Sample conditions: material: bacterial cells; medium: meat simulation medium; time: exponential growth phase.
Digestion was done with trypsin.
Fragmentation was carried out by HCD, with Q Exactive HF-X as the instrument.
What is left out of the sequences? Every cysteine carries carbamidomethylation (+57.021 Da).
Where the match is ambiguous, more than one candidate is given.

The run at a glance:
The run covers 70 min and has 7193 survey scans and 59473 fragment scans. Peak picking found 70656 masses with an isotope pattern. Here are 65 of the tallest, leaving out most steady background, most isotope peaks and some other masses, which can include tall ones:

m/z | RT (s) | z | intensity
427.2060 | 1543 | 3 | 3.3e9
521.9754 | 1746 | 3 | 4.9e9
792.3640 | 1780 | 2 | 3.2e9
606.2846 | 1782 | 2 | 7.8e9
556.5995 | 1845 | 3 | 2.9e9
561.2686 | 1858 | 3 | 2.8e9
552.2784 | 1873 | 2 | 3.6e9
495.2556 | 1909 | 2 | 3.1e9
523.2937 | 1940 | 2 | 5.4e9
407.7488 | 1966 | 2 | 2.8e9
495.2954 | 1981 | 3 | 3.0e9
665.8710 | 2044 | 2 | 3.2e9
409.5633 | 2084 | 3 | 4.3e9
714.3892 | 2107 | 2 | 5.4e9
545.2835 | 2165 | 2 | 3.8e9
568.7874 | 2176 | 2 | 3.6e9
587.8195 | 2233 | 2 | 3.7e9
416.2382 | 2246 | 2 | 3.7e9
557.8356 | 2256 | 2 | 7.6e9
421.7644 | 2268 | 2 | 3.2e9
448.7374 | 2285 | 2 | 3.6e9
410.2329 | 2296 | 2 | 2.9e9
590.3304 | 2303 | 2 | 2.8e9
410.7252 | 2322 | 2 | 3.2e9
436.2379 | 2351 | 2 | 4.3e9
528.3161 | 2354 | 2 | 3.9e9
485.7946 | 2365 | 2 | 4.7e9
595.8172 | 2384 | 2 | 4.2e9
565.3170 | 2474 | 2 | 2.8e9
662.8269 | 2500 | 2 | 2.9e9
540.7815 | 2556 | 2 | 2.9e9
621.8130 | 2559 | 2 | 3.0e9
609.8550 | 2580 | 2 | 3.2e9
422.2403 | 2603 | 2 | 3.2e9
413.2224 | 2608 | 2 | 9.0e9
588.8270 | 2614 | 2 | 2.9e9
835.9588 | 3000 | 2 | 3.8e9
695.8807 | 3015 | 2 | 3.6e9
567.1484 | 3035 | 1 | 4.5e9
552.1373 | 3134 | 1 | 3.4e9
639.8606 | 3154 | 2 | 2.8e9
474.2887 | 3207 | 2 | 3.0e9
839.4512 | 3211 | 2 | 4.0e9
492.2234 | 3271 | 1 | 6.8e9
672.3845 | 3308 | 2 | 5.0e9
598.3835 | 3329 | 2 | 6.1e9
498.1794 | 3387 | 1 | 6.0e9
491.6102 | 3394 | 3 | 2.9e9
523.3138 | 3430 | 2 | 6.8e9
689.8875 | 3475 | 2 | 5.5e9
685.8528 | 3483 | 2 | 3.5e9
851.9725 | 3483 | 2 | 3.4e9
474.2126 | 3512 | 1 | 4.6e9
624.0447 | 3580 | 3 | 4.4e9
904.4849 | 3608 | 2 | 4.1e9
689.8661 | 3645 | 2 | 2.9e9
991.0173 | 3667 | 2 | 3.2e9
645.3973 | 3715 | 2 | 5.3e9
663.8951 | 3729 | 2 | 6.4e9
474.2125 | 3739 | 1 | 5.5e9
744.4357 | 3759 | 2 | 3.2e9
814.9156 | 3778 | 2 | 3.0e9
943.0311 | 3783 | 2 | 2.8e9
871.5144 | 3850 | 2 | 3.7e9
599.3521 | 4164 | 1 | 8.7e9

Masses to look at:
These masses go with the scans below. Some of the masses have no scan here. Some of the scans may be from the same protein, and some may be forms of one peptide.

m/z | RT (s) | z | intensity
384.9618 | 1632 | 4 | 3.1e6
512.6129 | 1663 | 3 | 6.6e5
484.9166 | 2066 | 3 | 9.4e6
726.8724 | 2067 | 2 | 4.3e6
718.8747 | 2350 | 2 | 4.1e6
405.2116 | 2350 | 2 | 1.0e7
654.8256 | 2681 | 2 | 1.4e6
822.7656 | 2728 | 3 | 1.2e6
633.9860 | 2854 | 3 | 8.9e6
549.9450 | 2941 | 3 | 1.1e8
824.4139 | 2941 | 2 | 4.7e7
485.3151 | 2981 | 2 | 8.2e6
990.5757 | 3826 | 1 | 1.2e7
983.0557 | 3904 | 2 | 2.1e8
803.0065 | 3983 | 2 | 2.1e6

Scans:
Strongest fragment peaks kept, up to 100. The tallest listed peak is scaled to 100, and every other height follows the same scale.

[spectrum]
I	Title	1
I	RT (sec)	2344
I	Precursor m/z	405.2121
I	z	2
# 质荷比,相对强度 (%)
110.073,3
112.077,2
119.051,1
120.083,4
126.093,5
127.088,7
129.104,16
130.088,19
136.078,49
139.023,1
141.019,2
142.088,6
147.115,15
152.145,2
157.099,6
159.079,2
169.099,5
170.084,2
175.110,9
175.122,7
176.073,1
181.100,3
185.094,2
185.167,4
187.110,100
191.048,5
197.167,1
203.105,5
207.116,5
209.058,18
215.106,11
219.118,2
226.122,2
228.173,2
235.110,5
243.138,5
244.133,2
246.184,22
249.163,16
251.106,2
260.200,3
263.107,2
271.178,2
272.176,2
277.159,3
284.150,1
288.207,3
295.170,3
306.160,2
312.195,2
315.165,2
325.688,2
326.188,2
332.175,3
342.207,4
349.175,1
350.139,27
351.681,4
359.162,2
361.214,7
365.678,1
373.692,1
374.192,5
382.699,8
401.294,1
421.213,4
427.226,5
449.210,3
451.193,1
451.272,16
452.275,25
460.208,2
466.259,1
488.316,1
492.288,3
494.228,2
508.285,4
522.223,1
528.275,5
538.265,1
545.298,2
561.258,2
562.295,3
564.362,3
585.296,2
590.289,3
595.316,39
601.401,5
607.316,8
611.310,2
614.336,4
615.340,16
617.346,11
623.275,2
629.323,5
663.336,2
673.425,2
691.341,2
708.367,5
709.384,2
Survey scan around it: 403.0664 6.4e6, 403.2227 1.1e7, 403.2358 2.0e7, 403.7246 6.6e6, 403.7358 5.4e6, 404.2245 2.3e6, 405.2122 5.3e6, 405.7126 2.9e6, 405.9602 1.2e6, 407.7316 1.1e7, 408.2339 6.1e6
Leading candidate: DVSFDVK
Confidence: strong
Protein: ABC transporter ATP-binding protein (CKN69_11400, A0A2R8A104)
Peak assignments: 187.110 a2, 595.316 y5, 350.139 internal SFD, 246.184 y2, 130.088 y1-NH3, 129.104 y1-H2O, 147.115 y1, 215.106 b2, 361.214 y3, 120.083 immonium F, 508.285 y4, 421.213 a4, 449.210 b4, 228.173 y2-H2O

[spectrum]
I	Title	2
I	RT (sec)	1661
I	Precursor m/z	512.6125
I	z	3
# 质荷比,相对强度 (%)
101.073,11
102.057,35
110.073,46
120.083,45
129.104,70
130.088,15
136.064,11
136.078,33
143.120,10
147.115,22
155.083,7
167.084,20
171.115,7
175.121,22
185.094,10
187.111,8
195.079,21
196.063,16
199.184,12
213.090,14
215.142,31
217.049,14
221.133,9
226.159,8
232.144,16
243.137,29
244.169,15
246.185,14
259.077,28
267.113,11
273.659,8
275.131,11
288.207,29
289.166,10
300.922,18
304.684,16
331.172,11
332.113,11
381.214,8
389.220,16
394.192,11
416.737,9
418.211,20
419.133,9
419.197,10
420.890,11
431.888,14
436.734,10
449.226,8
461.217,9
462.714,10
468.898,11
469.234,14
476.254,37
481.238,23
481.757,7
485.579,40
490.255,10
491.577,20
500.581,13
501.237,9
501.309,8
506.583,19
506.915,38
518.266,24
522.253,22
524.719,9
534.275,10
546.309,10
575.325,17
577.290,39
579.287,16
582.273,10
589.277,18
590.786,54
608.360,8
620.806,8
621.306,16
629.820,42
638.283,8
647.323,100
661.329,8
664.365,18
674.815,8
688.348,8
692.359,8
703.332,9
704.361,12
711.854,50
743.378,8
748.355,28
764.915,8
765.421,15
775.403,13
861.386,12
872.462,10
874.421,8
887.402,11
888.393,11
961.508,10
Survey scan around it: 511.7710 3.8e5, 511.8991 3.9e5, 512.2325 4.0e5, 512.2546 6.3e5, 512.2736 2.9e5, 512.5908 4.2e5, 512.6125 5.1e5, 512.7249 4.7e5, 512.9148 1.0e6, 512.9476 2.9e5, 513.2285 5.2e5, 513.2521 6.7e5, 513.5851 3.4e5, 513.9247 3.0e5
Leading candidate: ILHHYPAEVSGGQK
Confidence: very strong
Protein: ABC transporter ATP-binding protein (CKN69_11400, A0A2R8A104)
Peak assignments: 129.104 y1-H2O, 110.073 immonium H, 476.254 y5, 102.057 immonium E, 136.078 immonium Y, 518.266 y10++, 147.115 y1, 664.365 b5, 575.325 y6, 389.220 y4, 130.088 y1-NH3, 775.403 y8, 199.184 a2, 704.361 y7, 101.073 immonium Q, 961.508 b8, 436.734 y9++, 872.462 y9, 416.737 b7++, 381.214 b6++

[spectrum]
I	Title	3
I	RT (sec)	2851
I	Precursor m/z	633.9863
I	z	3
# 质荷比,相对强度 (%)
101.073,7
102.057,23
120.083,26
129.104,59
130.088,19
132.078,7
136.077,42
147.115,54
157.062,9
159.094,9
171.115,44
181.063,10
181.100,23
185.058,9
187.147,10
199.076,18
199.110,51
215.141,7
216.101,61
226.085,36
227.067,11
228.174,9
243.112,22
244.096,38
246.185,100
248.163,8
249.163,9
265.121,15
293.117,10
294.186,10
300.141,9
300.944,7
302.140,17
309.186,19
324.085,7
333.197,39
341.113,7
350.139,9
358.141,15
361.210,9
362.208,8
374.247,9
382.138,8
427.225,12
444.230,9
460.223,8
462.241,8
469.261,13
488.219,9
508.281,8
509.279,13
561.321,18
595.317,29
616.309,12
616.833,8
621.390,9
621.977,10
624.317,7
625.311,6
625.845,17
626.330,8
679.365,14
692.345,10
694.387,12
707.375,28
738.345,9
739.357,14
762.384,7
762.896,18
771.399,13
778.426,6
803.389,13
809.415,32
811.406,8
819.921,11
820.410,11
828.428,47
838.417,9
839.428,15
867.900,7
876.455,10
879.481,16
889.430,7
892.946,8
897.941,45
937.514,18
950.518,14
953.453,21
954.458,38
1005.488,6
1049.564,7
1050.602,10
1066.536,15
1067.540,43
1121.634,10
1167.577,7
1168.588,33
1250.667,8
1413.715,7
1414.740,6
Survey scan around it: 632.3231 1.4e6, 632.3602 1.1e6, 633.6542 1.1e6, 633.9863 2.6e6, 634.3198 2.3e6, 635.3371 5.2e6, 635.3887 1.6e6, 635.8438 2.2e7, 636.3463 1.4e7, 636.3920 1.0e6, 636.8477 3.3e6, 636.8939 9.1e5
Leading candidate: NENQYEALKDVSFDVK as its M+1 isotope
Confidence: very strong
Protein: ABC transporter ATP-binding protein (CKN69_11400, A0A2R8A104)
Peak assignments: 246.185 y2, 216.101 a2, 129.104 y1-H2O, 147.115 y1, 828.428 y14++, 136.077 immonium Y, 244.096 b2, 226.085 b2-H2O, 809.415 y7, 595.317 y5, 707.375 y12++, 120.083 immonium F, 102.057 immonium E, 243.112 internal NQ, 130.088 y1-NH3, 937.514 y8, 762.896 y13-NH3++, 561.321 y10++, 302.140 internal DVS, 625.845 y11++, 358.141 b3, 265.121 internal YE-CO, 469.261 y8++, 771.399 y13++, 694.387 y6, 819.921 y14-NH3++, 227.067 b2-NH3, 293.117 internal YE, 1050.602 y9, 1121.634 y10, 361.210 y3, 228.174 y2-H2O, 350.139 internal SFD, 508.281 y4, 1250.667 y11, 616.833 y11-H2O++, 892.946 y15++, 341.113 b3-NH3, 101.073 immonium Q

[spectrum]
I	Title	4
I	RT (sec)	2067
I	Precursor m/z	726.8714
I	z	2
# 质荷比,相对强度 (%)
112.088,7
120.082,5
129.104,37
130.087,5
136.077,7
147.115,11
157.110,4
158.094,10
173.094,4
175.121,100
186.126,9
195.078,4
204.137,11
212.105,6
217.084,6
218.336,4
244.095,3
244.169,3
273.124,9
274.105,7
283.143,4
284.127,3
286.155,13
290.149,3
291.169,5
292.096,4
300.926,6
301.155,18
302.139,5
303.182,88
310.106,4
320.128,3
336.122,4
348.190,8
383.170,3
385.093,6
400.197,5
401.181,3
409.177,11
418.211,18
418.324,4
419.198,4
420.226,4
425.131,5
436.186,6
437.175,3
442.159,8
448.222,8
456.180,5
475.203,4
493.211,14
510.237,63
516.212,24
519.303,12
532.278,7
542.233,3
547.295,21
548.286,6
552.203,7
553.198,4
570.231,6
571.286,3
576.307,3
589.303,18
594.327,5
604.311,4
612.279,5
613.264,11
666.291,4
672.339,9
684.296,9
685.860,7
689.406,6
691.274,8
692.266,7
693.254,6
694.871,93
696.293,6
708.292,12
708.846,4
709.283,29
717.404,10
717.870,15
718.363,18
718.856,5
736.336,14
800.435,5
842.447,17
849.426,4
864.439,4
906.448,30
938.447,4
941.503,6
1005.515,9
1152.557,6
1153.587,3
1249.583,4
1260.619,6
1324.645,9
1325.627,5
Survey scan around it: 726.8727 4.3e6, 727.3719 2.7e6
Leading candidate: KGDFVGIM(+15.99)GPSGSGK
Confidence: very strong
Protein: ABC transporter ATP-binding protein (CKN69_11400, A0A2R8A104)
Peak assignments: 694.871 precursor-CH4SO++, 129.104 y1-H2O, 906.448 y10, 547.295 b5, 718.363 precursor-NH3++, 589.303 y7, 301.155 b3, 842.447 y10-CH4SO, 717.870 precursor-H2O++, 736.336 y8, 519.303 a5, 147.115 y1, 204.137 y2, 717.404 b7, 1005.515 y11, 1324.645 y14, 186.126 b2, 672.339 y8-CH4SO, 448.222 b4, 348.190 y4, 532.278 y6, 689.406 a7, 800.435 b8-CH4SO, 120.082 immonium F, 130.087 y1-NH3, 291.169 y3, 283.143 b3-H2O, 864.439 b8, 849.426 y9, 604.311 b6, 419.198 internal GDFV, 1249.583 b13, 420.226 a4, 284.127 b3-NH3, 571.286 y7-H2O, 320.128 internal GDF

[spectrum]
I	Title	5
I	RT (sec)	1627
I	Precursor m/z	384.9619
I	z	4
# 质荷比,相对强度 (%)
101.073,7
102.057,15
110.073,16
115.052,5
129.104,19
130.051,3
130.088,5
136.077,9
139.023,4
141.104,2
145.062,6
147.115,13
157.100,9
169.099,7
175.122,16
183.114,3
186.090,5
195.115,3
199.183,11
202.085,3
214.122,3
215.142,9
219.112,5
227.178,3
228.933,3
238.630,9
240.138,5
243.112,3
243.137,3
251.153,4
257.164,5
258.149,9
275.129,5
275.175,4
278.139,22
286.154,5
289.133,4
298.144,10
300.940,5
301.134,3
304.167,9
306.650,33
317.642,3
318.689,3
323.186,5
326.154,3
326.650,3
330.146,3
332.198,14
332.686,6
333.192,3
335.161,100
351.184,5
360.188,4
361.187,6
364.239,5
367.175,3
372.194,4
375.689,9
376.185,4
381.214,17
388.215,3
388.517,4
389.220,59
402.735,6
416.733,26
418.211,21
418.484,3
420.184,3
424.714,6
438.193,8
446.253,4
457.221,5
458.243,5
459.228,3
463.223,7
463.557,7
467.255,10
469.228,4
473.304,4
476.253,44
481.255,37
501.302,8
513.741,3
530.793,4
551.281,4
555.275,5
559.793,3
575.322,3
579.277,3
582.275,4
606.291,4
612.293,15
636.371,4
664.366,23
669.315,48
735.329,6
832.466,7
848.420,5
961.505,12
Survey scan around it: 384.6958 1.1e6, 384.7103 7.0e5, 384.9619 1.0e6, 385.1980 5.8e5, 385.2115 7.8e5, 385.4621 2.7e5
Leading candidate: ILHHYPAEVSGGQK as its M+1 isotope
Confidence: very strong
Protein: ABC transporter ATP-binding protein (CKN69_11400, A0A2R8A104)
Peak assignments: 389.220 y4, 476.253 y5, 481.255 b8++, 416.733 b7++, 664.366 b5, 129.104 y1-H2O, 381.214 b6++, 110.073 immonium H, 102.057 immonium E, 332.198 y3, 147.115 y1, 961.505 b8, 199.183 a2, 298.144 internal PAE, 238.630 y5++, 136.077 immonium Y, 258.149 y2-NH3, 501.302 b4, 438.193 internal HHY, 101.073 immonium Q, 832.466 b7, 332.686 b5++, 130.088 y1-NH3, 257.164 y2-H2O, 364.239 b3, 458.243 y5-H2O, 251.153 b4++, 551.281 internal LHHY, 473.304 a4, 530.793 b9++, 275.175 y2, 372.194 y4-NH3, 636.371 a5, 469.228 internal HYPA, 202.085 internal SGG, 227.178 b2, 243.112 internal GGQ, 195.115 y4++, 575.322 y6, 459.228 y5-NH3, 388.215 internal LHH, 330.146 internal SGGQ

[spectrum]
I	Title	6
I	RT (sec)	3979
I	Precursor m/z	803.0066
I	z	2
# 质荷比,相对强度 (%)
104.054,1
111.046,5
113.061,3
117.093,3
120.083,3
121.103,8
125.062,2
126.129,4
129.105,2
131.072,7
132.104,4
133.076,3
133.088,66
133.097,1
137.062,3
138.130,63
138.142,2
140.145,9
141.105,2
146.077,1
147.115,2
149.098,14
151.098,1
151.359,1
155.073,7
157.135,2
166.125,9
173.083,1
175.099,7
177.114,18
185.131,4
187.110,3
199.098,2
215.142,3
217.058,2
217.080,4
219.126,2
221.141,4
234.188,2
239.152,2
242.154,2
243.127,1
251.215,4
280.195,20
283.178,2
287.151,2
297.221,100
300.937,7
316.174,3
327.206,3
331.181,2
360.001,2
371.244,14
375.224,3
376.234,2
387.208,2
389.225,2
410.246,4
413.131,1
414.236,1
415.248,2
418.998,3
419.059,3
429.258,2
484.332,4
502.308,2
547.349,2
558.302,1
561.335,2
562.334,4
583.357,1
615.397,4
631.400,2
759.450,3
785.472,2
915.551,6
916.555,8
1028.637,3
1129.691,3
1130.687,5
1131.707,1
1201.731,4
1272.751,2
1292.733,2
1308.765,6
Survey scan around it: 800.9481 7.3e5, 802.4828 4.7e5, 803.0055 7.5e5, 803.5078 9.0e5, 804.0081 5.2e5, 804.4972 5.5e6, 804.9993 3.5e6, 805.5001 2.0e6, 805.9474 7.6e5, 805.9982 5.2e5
Leading candidate: no reliable match

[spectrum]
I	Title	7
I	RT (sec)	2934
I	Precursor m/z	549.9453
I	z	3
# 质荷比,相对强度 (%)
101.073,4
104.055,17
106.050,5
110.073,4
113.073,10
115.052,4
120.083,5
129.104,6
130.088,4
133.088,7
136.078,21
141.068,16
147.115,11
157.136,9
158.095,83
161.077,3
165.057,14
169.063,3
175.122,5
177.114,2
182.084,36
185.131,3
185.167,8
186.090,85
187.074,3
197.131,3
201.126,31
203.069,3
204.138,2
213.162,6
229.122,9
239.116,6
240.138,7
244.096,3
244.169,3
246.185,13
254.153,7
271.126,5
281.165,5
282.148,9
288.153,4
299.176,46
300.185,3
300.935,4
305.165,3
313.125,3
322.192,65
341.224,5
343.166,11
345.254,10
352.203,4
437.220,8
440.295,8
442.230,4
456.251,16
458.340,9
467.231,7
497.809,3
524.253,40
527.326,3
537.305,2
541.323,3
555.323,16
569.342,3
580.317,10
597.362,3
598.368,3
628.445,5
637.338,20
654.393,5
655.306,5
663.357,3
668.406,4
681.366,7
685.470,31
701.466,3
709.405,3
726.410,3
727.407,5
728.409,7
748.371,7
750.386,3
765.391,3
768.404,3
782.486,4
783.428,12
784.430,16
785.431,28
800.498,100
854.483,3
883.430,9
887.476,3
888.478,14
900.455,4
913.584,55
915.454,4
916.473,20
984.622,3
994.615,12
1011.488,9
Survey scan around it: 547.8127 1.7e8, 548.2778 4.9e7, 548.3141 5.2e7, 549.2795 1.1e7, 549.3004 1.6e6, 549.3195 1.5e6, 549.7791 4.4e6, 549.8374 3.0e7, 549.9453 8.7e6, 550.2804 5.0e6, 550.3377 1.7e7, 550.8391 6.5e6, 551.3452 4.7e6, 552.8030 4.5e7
Leading candidate: DITHLTSDQLSDFR
Confidence: very strong
Protein: ABC transporter ATP-binding protein (CKN69_11400, A0A2R8A104)
Peak assignments: 158.095 y1-NH3, 322.192 y2, 524.253 y4, 201.126 a2, 637.338 y5, 580.317 b5, 229.122 b2, 1011.488 b9, 883.430 b8, 437.220 y3, 467.231 b4, 748.371 y6-NH3, 681.366 b6, 120.083 immonium F, 175.122 y1, 655.306 b12-NH3++, 352.203 internal ITH, 101.073 immonium Q, 110.073 immonium H, 750.386 b7-H2O, 305.165 y2-NH3, 663.357 b6-H2O, 768.404 b7
Likely co-fragmented peptide: NAIDGGILVVK/2 at m/z 549.84, with 147.115 y1, 186.090 b2, 246.185 y2, 299.176 b3, 345.254 y3, 458.340 y4, 628.445 y6, 685.470 y7, 800.498 y8, 913.584 y9, 984.622 y10

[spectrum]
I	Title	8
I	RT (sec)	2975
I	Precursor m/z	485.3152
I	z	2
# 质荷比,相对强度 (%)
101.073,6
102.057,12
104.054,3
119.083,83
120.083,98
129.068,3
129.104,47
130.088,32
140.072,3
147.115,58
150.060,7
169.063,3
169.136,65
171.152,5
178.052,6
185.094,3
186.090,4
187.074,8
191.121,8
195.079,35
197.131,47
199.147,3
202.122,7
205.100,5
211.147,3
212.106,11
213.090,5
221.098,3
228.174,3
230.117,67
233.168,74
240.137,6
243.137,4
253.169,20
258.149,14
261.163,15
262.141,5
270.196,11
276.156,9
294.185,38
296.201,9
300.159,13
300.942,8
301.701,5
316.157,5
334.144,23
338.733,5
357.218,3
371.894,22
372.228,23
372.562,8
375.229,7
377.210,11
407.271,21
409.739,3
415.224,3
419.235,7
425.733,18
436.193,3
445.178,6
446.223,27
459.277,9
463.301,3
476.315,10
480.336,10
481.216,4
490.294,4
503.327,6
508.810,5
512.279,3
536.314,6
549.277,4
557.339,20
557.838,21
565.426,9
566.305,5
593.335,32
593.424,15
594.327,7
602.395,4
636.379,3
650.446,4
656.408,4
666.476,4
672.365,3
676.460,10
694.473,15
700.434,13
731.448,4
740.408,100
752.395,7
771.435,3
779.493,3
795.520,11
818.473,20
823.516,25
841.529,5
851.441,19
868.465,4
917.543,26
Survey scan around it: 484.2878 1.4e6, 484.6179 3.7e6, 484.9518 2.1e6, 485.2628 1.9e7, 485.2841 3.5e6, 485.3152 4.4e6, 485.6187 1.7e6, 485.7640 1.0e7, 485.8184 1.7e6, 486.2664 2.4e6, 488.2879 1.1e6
Leading candidate: QIKPKVEK
Confidence: weak
Protein: ABC transporter ATP-binding protein (CKN69_11400, A0A2R8A104), if the peptide is right
Peak assignments: 147.115 y1, 129.104 y1-H2O, 130.088 y1-NH3, 823.516 b7, 694.473 b6, 258.149 y2-H2O, 102.057 immonium E, 795.520 a7, 676.460 b6-H2O, 476.315 precursor-H2O++, 276.156 y2, 375.229 y3, 101.073 a1, 503.327 y4, 338.733 b6-H2O++, 666.476 a6, 357.218 y3-H2O
Likely co-fragmented peptide: TQFGELFK/2 at m/z 485.26, with 230.117 b2, 294.185 y2, 407.271 y3, 536.314 y4, 593.335 y5, 740.408 y6, 868.465 y7

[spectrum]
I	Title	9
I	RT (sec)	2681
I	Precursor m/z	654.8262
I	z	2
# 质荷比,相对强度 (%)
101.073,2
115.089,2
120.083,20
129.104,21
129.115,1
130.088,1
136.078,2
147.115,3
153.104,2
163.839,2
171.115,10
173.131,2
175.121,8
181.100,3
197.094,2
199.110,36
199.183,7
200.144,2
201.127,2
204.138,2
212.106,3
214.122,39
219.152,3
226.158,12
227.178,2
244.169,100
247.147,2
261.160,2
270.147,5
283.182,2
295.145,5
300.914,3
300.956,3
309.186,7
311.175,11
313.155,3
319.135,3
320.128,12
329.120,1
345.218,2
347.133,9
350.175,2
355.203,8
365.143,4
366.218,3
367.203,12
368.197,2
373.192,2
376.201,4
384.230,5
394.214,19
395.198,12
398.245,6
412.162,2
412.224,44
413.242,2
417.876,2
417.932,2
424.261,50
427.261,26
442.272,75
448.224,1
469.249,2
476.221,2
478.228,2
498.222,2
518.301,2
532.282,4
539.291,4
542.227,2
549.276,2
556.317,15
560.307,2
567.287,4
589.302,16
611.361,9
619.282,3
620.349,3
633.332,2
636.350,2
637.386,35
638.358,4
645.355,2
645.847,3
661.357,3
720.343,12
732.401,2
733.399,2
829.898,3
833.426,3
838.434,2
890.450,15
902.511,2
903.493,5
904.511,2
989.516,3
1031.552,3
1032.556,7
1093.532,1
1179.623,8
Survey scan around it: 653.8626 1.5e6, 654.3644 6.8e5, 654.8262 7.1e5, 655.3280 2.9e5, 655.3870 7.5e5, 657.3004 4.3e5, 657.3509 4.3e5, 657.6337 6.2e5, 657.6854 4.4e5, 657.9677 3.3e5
Relative to scan 4, the neutral mass is about 144.09 Da lighter. The peaks in common include that scan's y1, y2 and y6. Shifted by that mass: that scan's b8 to 720.343 (b7 here).
Leading candidate: GDFVGIMGPSGSGK
Confidence: strong
Protein: ABC transporter ATP-binding protein (CKN69_11400, A0A2R8A104)
Peak assignments: 129.104 y1-H2O, 120.083 immonium F, 589.302 b6, 890.450 y10, 720.343 b7, 320.128 b3, 532.282 y6, 147.115 y1, 833.426 y9, 989.516 y11, 476.221 b5, 204.138 y2, 448.224 a5, 130.088 y1-NH3

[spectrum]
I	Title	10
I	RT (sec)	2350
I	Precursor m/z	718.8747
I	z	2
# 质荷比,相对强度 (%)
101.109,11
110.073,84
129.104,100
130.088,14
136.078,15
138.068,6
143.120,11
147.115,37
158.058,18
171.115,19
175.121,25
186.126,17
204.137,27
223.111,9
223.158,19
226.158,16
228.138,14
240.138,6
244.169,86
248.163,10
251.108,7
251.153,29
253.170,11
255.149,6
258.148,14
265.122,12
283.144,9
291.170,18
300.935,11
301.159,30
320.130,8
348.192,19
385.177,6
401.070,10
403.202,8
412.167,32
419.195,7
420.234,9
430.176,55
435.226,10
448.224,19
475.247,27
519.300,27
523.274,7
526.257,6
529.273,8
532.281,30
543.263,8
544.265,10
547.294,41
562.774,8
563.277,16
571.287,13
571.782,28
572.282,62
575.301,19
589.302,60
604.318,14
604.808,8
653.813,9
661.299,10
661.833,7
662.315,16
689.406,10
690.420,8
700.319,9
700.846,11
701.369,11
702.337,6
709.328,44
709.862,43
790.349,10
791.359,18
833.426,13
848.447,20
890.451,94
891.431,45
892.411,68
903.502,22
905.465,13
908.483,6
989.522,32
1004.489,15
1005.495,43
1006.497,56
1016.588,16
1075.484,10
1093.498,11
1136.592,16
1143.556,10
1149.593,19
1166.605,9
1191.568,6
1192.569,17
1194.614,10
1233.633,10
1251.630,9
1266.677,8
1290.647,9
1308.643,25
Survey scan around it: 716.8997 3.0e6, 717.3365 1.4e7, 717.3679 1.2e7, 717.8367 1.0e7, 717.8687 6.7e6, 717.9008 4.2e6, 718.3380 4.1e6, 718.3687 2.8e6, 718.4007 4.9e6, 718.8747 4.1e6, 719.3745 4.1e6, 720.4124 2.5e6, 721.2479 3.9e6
Compared with scan 4, this peptide measures about 15.99 Da lighter. Shared peaks include that scan's b5, b6, y1, y2, y3, y4, y6 and y7. Shifted by that mass: scan 4's b8 to 848.447, y9 to 833.426, y10 to 890.451, y11 to 989.522, y14 to 1308.643.
Leading candidate: KGDFVGIMGPSGSGK
Confidence: very strong
Protein: ABC transporter ATP-binding protein (CKN69_11400, A0A2R8A104)
Peak assignments: 129.104 y1-H2O, 890.451 y10, 589.302 y7, 709.862 precursor-H2O++, 547.294 b5, 147.115 y1, 989.522 y11, 301.159 b3, 532.281 y6, 519.300 a5, 204.137 y2, 1308.643 y14, 848.447 b8, 448.224 b4, 348.192 y4, 291.170 y3, 186.126 b2, 1136.592 y12, 604.318 b6, 130.088 y1-NH3, 833.426 y9, 905.465 b9, 571.287 y7-H2O, 101.109 a1, 435.226 y5, 1251.630 y13, 283.144 b3-H2O, 320.130 internal GDF, 419.195 internal GDFV, 702.337 y8-H2O
Likely co-fragmented peptide: EYHLTEADWNR/2 at m/z 717.34, with 175.121 y1, 430.176 b3, 475.247 y3, 543.263 b4, 1004.489 y8

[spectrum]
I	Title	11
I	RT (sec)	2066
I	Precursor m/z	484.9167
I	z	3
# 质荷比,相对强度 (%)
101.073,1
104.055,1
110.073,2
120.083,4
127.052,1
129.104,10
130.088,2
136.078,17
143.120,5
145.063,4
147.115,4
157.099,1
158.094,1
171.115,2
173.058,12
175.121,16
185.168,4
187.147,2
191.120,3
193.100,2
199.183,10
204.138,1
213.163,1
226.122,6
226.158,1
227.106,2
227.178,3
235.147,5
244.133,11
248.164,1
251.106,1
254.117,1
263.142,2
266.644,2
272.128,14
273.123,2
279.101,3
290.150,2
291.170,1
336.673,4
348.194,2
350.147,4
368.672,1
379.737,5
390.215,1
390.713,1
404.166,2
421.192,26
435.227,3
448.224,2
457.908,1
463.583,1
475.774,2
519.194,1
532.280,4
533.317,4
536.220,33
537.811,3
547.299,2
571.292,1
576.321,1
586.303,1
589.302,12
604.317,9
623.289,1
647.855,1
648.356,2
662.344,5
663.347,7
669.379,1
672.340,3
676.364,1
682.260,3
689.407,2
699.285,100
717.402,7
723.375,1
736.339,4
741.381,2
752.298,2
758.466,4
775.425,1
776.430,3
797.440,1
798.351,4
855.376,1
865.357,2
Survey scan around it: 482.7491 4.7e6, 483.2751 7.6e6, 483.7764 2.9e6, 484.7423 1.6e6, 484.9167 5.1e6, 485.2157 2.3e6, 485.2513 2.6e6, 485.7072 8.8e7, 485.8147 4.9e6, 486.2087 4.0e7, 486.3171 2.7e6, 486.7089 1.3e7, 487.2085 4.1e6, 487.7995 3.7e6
The same neutral mass as scan 4, at another charge and at about the same time. Shared peaks include that scan's b7, y1, y2, y3, y4, y6, y7 and y8.
Leading candidate: KGDFVGIM(+15.99)GPSGSGK
Confidence: strong
Protein: ABC transporter ATP-binding protein (CKN69_11400, A0A2R8A104)
Peak assignments: 589.302 y7, 129.104 y1-H2O, 604.317 b6, 717.402 b7, 532.280 y6, 120.083 immonium F, 736.339 y8, 336.673 y8-CH4SO++, 147.115 y1, 435.227 y5, 672.340 y8-CH4SO, 130.088 y1-NH3, 547.299 b5, 348.194 y4, 266.644 y6++, 689.407 a7, 448.224 b4, 571.292 y7-H2O, 586.303 b6-H2O, 204.138 y2, 291.170 y3, 368.672 y8++, 576.321 a6, 463.583 precursor-CH4SO+++, 104.055 immonium M

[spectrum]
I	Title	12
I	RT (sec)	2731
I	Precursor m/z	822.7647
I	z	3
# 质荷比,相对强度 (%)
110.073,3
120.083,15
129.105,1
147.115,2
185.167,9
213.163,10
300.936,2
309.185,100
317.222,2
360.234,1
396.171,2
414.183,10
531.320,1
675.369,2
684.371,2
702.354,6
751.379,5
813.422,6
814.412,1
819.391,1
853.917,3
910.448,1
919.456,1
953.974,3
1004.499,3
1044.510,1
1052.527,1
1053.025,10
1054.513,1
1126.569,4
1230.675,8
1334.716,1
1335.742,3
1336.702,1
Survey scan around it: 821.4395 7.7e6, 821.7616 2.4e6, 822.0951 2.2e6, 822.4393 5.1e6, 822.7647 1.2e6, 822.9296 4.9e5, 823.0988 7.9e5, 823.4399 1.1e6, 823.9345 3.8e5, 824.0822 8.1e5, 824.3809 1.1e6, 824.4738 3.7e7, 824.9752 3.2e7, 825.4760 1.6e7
Leading candidate: unassigned

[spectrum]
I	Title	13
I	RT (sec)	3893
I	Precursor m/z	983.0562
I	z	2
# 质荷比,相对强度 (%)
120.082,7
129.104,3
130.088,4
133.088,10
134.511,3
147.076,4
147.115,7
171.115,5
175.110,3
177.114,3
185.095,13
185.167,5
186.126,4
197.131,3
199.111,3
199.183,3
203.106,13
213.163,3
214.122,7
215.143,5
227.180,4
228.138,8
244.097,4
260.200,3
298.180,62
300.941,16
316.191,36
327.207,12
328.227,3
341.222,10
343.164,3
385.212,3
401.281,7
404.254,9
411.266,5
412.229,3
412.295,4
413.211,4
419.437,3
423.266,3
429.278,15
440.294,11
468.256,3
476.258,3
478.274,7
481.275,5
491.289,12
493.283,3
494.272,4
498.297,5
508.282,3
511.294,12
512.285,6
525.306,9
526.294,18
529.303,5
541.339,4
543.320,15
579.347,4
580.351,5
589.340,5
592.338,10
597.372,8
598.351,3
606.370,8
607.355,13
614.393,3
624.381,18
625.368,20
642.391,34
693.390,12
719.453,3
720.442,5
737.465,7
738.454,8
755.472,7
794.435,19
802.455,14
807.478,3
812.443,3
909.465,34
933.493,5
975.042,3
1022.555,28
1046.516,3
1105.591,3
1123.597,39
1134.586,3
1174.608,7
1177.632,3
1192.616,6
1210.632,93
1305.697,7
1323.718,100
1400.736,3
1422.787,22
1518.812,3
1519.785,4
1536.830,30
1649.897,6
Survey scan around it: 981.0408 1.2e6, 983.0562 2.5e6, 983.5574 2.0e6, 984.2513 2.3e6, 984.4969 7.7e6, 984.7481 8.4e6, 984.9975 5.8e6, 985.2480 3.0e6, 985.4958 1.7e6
Leading candidate: TTLLNVLSTLDTTTSGSIK
Confidence: very strong
Protein: ABC transporter ATP-binding protein (CKN69_11400, A0A2R8A104)
Peak assignments: 1323.718 y13, 1210.632 y12, 298.180 b3-H2O, 1123.597 y11, 316.191 b3, 909.465 y9, 642.391 b6, 1536.830 y15, 1022.555 y10, 1422.787 y14, 625.368 b6-NH3, 794.435 y8, 526.294 b5-NH3, 624.381 b6-H2O, 429.278 b4, 543.320 b5, 185.095 b2-H2O, 203.106 b2, 327.207 internal LNV, 693.390 y7, 491.289 y5, 440.294 internal LLNV, 592.338 y6, 341.222 internal LLN, 404.254 y4, 525.306 b5-H2O, 228.138 internal LN, 738.454 b7-NH3, 147.115 y1, 1305.697 y13-H2O, 401.281 a4, 755.472 b7, 737.465 b7-H2O, 214.122 internal NV, 1192.616 y12-H2O, 411.266 b4-H2O, 185.167 internal VL-CO, 215.143 internal TL, 186.126 internal NV-CO, 130.088 y1-NH3, 227.180 internal LL, 213.163 internal VL, 129.104 y1-H2O, 614.393 a6, 1105.591 y11-H2O, 1518.812 y15-H2O, 175.110 a2, 328.227 internal TLL, 260.200 y2, 199.183 internal LL-CO, 197.131 internal TL-H2O

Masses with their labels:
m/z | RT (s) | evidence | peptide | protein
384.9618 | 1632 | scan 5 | ILHHYPAEVSGGQK as its M+1 isotope | ABC transporter ATP-binding protein (A0A2R8A104)
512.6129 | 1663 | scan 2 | ILHHYPAEVSGGQK | ABC transporter ATP-binding protein (A0A2R8A104)
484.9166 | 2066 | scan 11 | KGDFVGIM(+15.99)GPSGSGK | ABC transporter ATP-binding protein (A0A2R8A104)
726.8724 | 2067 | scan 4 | KGDFVGIM(+15.99)GPSGSGK | ABC transporter ATP-binding protein (A0A2R8A104)
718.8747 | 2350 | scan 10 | KGDFVGIMGPSGSGK | ABC transporter ATP-binding protein (A0A2R8A104)
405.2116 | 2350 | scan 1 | DVSFDVK | ABC transporter ATP-binding protein (A0A2R8A104)
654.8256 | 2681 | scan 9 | GDFVGIMGPSGSGK | ABC transporter ATP-binding protein (A0A2R8A104)
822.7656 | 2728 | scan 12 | unlabelled | -
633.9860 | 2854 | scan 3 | NENQYEALKDVSFDVK as its M+1 isotope | ABC transporter ATP-binding protein (A0A2R8A104)
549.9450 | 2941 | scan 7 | DITHLTSDQLSDFR | ABC transporter ATP-binding protein (A0A2R8A104)
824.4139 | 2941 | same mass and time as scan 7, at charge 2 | DITHLTSDQLSDFR | ABC transporter ATP-binding protein (A0A2R8A104)
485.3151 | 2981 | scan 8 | QIKPKVEK (only a guess) | ABC transporter ATP-binding protein (A0A2R8A104), if the peptide is right
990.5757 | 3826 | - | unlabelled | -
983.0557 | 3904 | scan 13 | TTLLNVLSTLDTTTSGSIK | ABC transporter ATP-binding protein (A0A2R8A104)
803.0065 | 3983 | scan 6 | unlabelled | -

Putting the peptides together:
- Scans 1, 2, 3, 4, 5, 7, 9, 10, 11 and 13: 7 peptides of ABC transporter ATP-binding protein (CKN69_11400, A0A2R8A104). These scans cover residues 19-68, 73-86 and 139-152 of its 252 residues. Scan 8 may belong here too.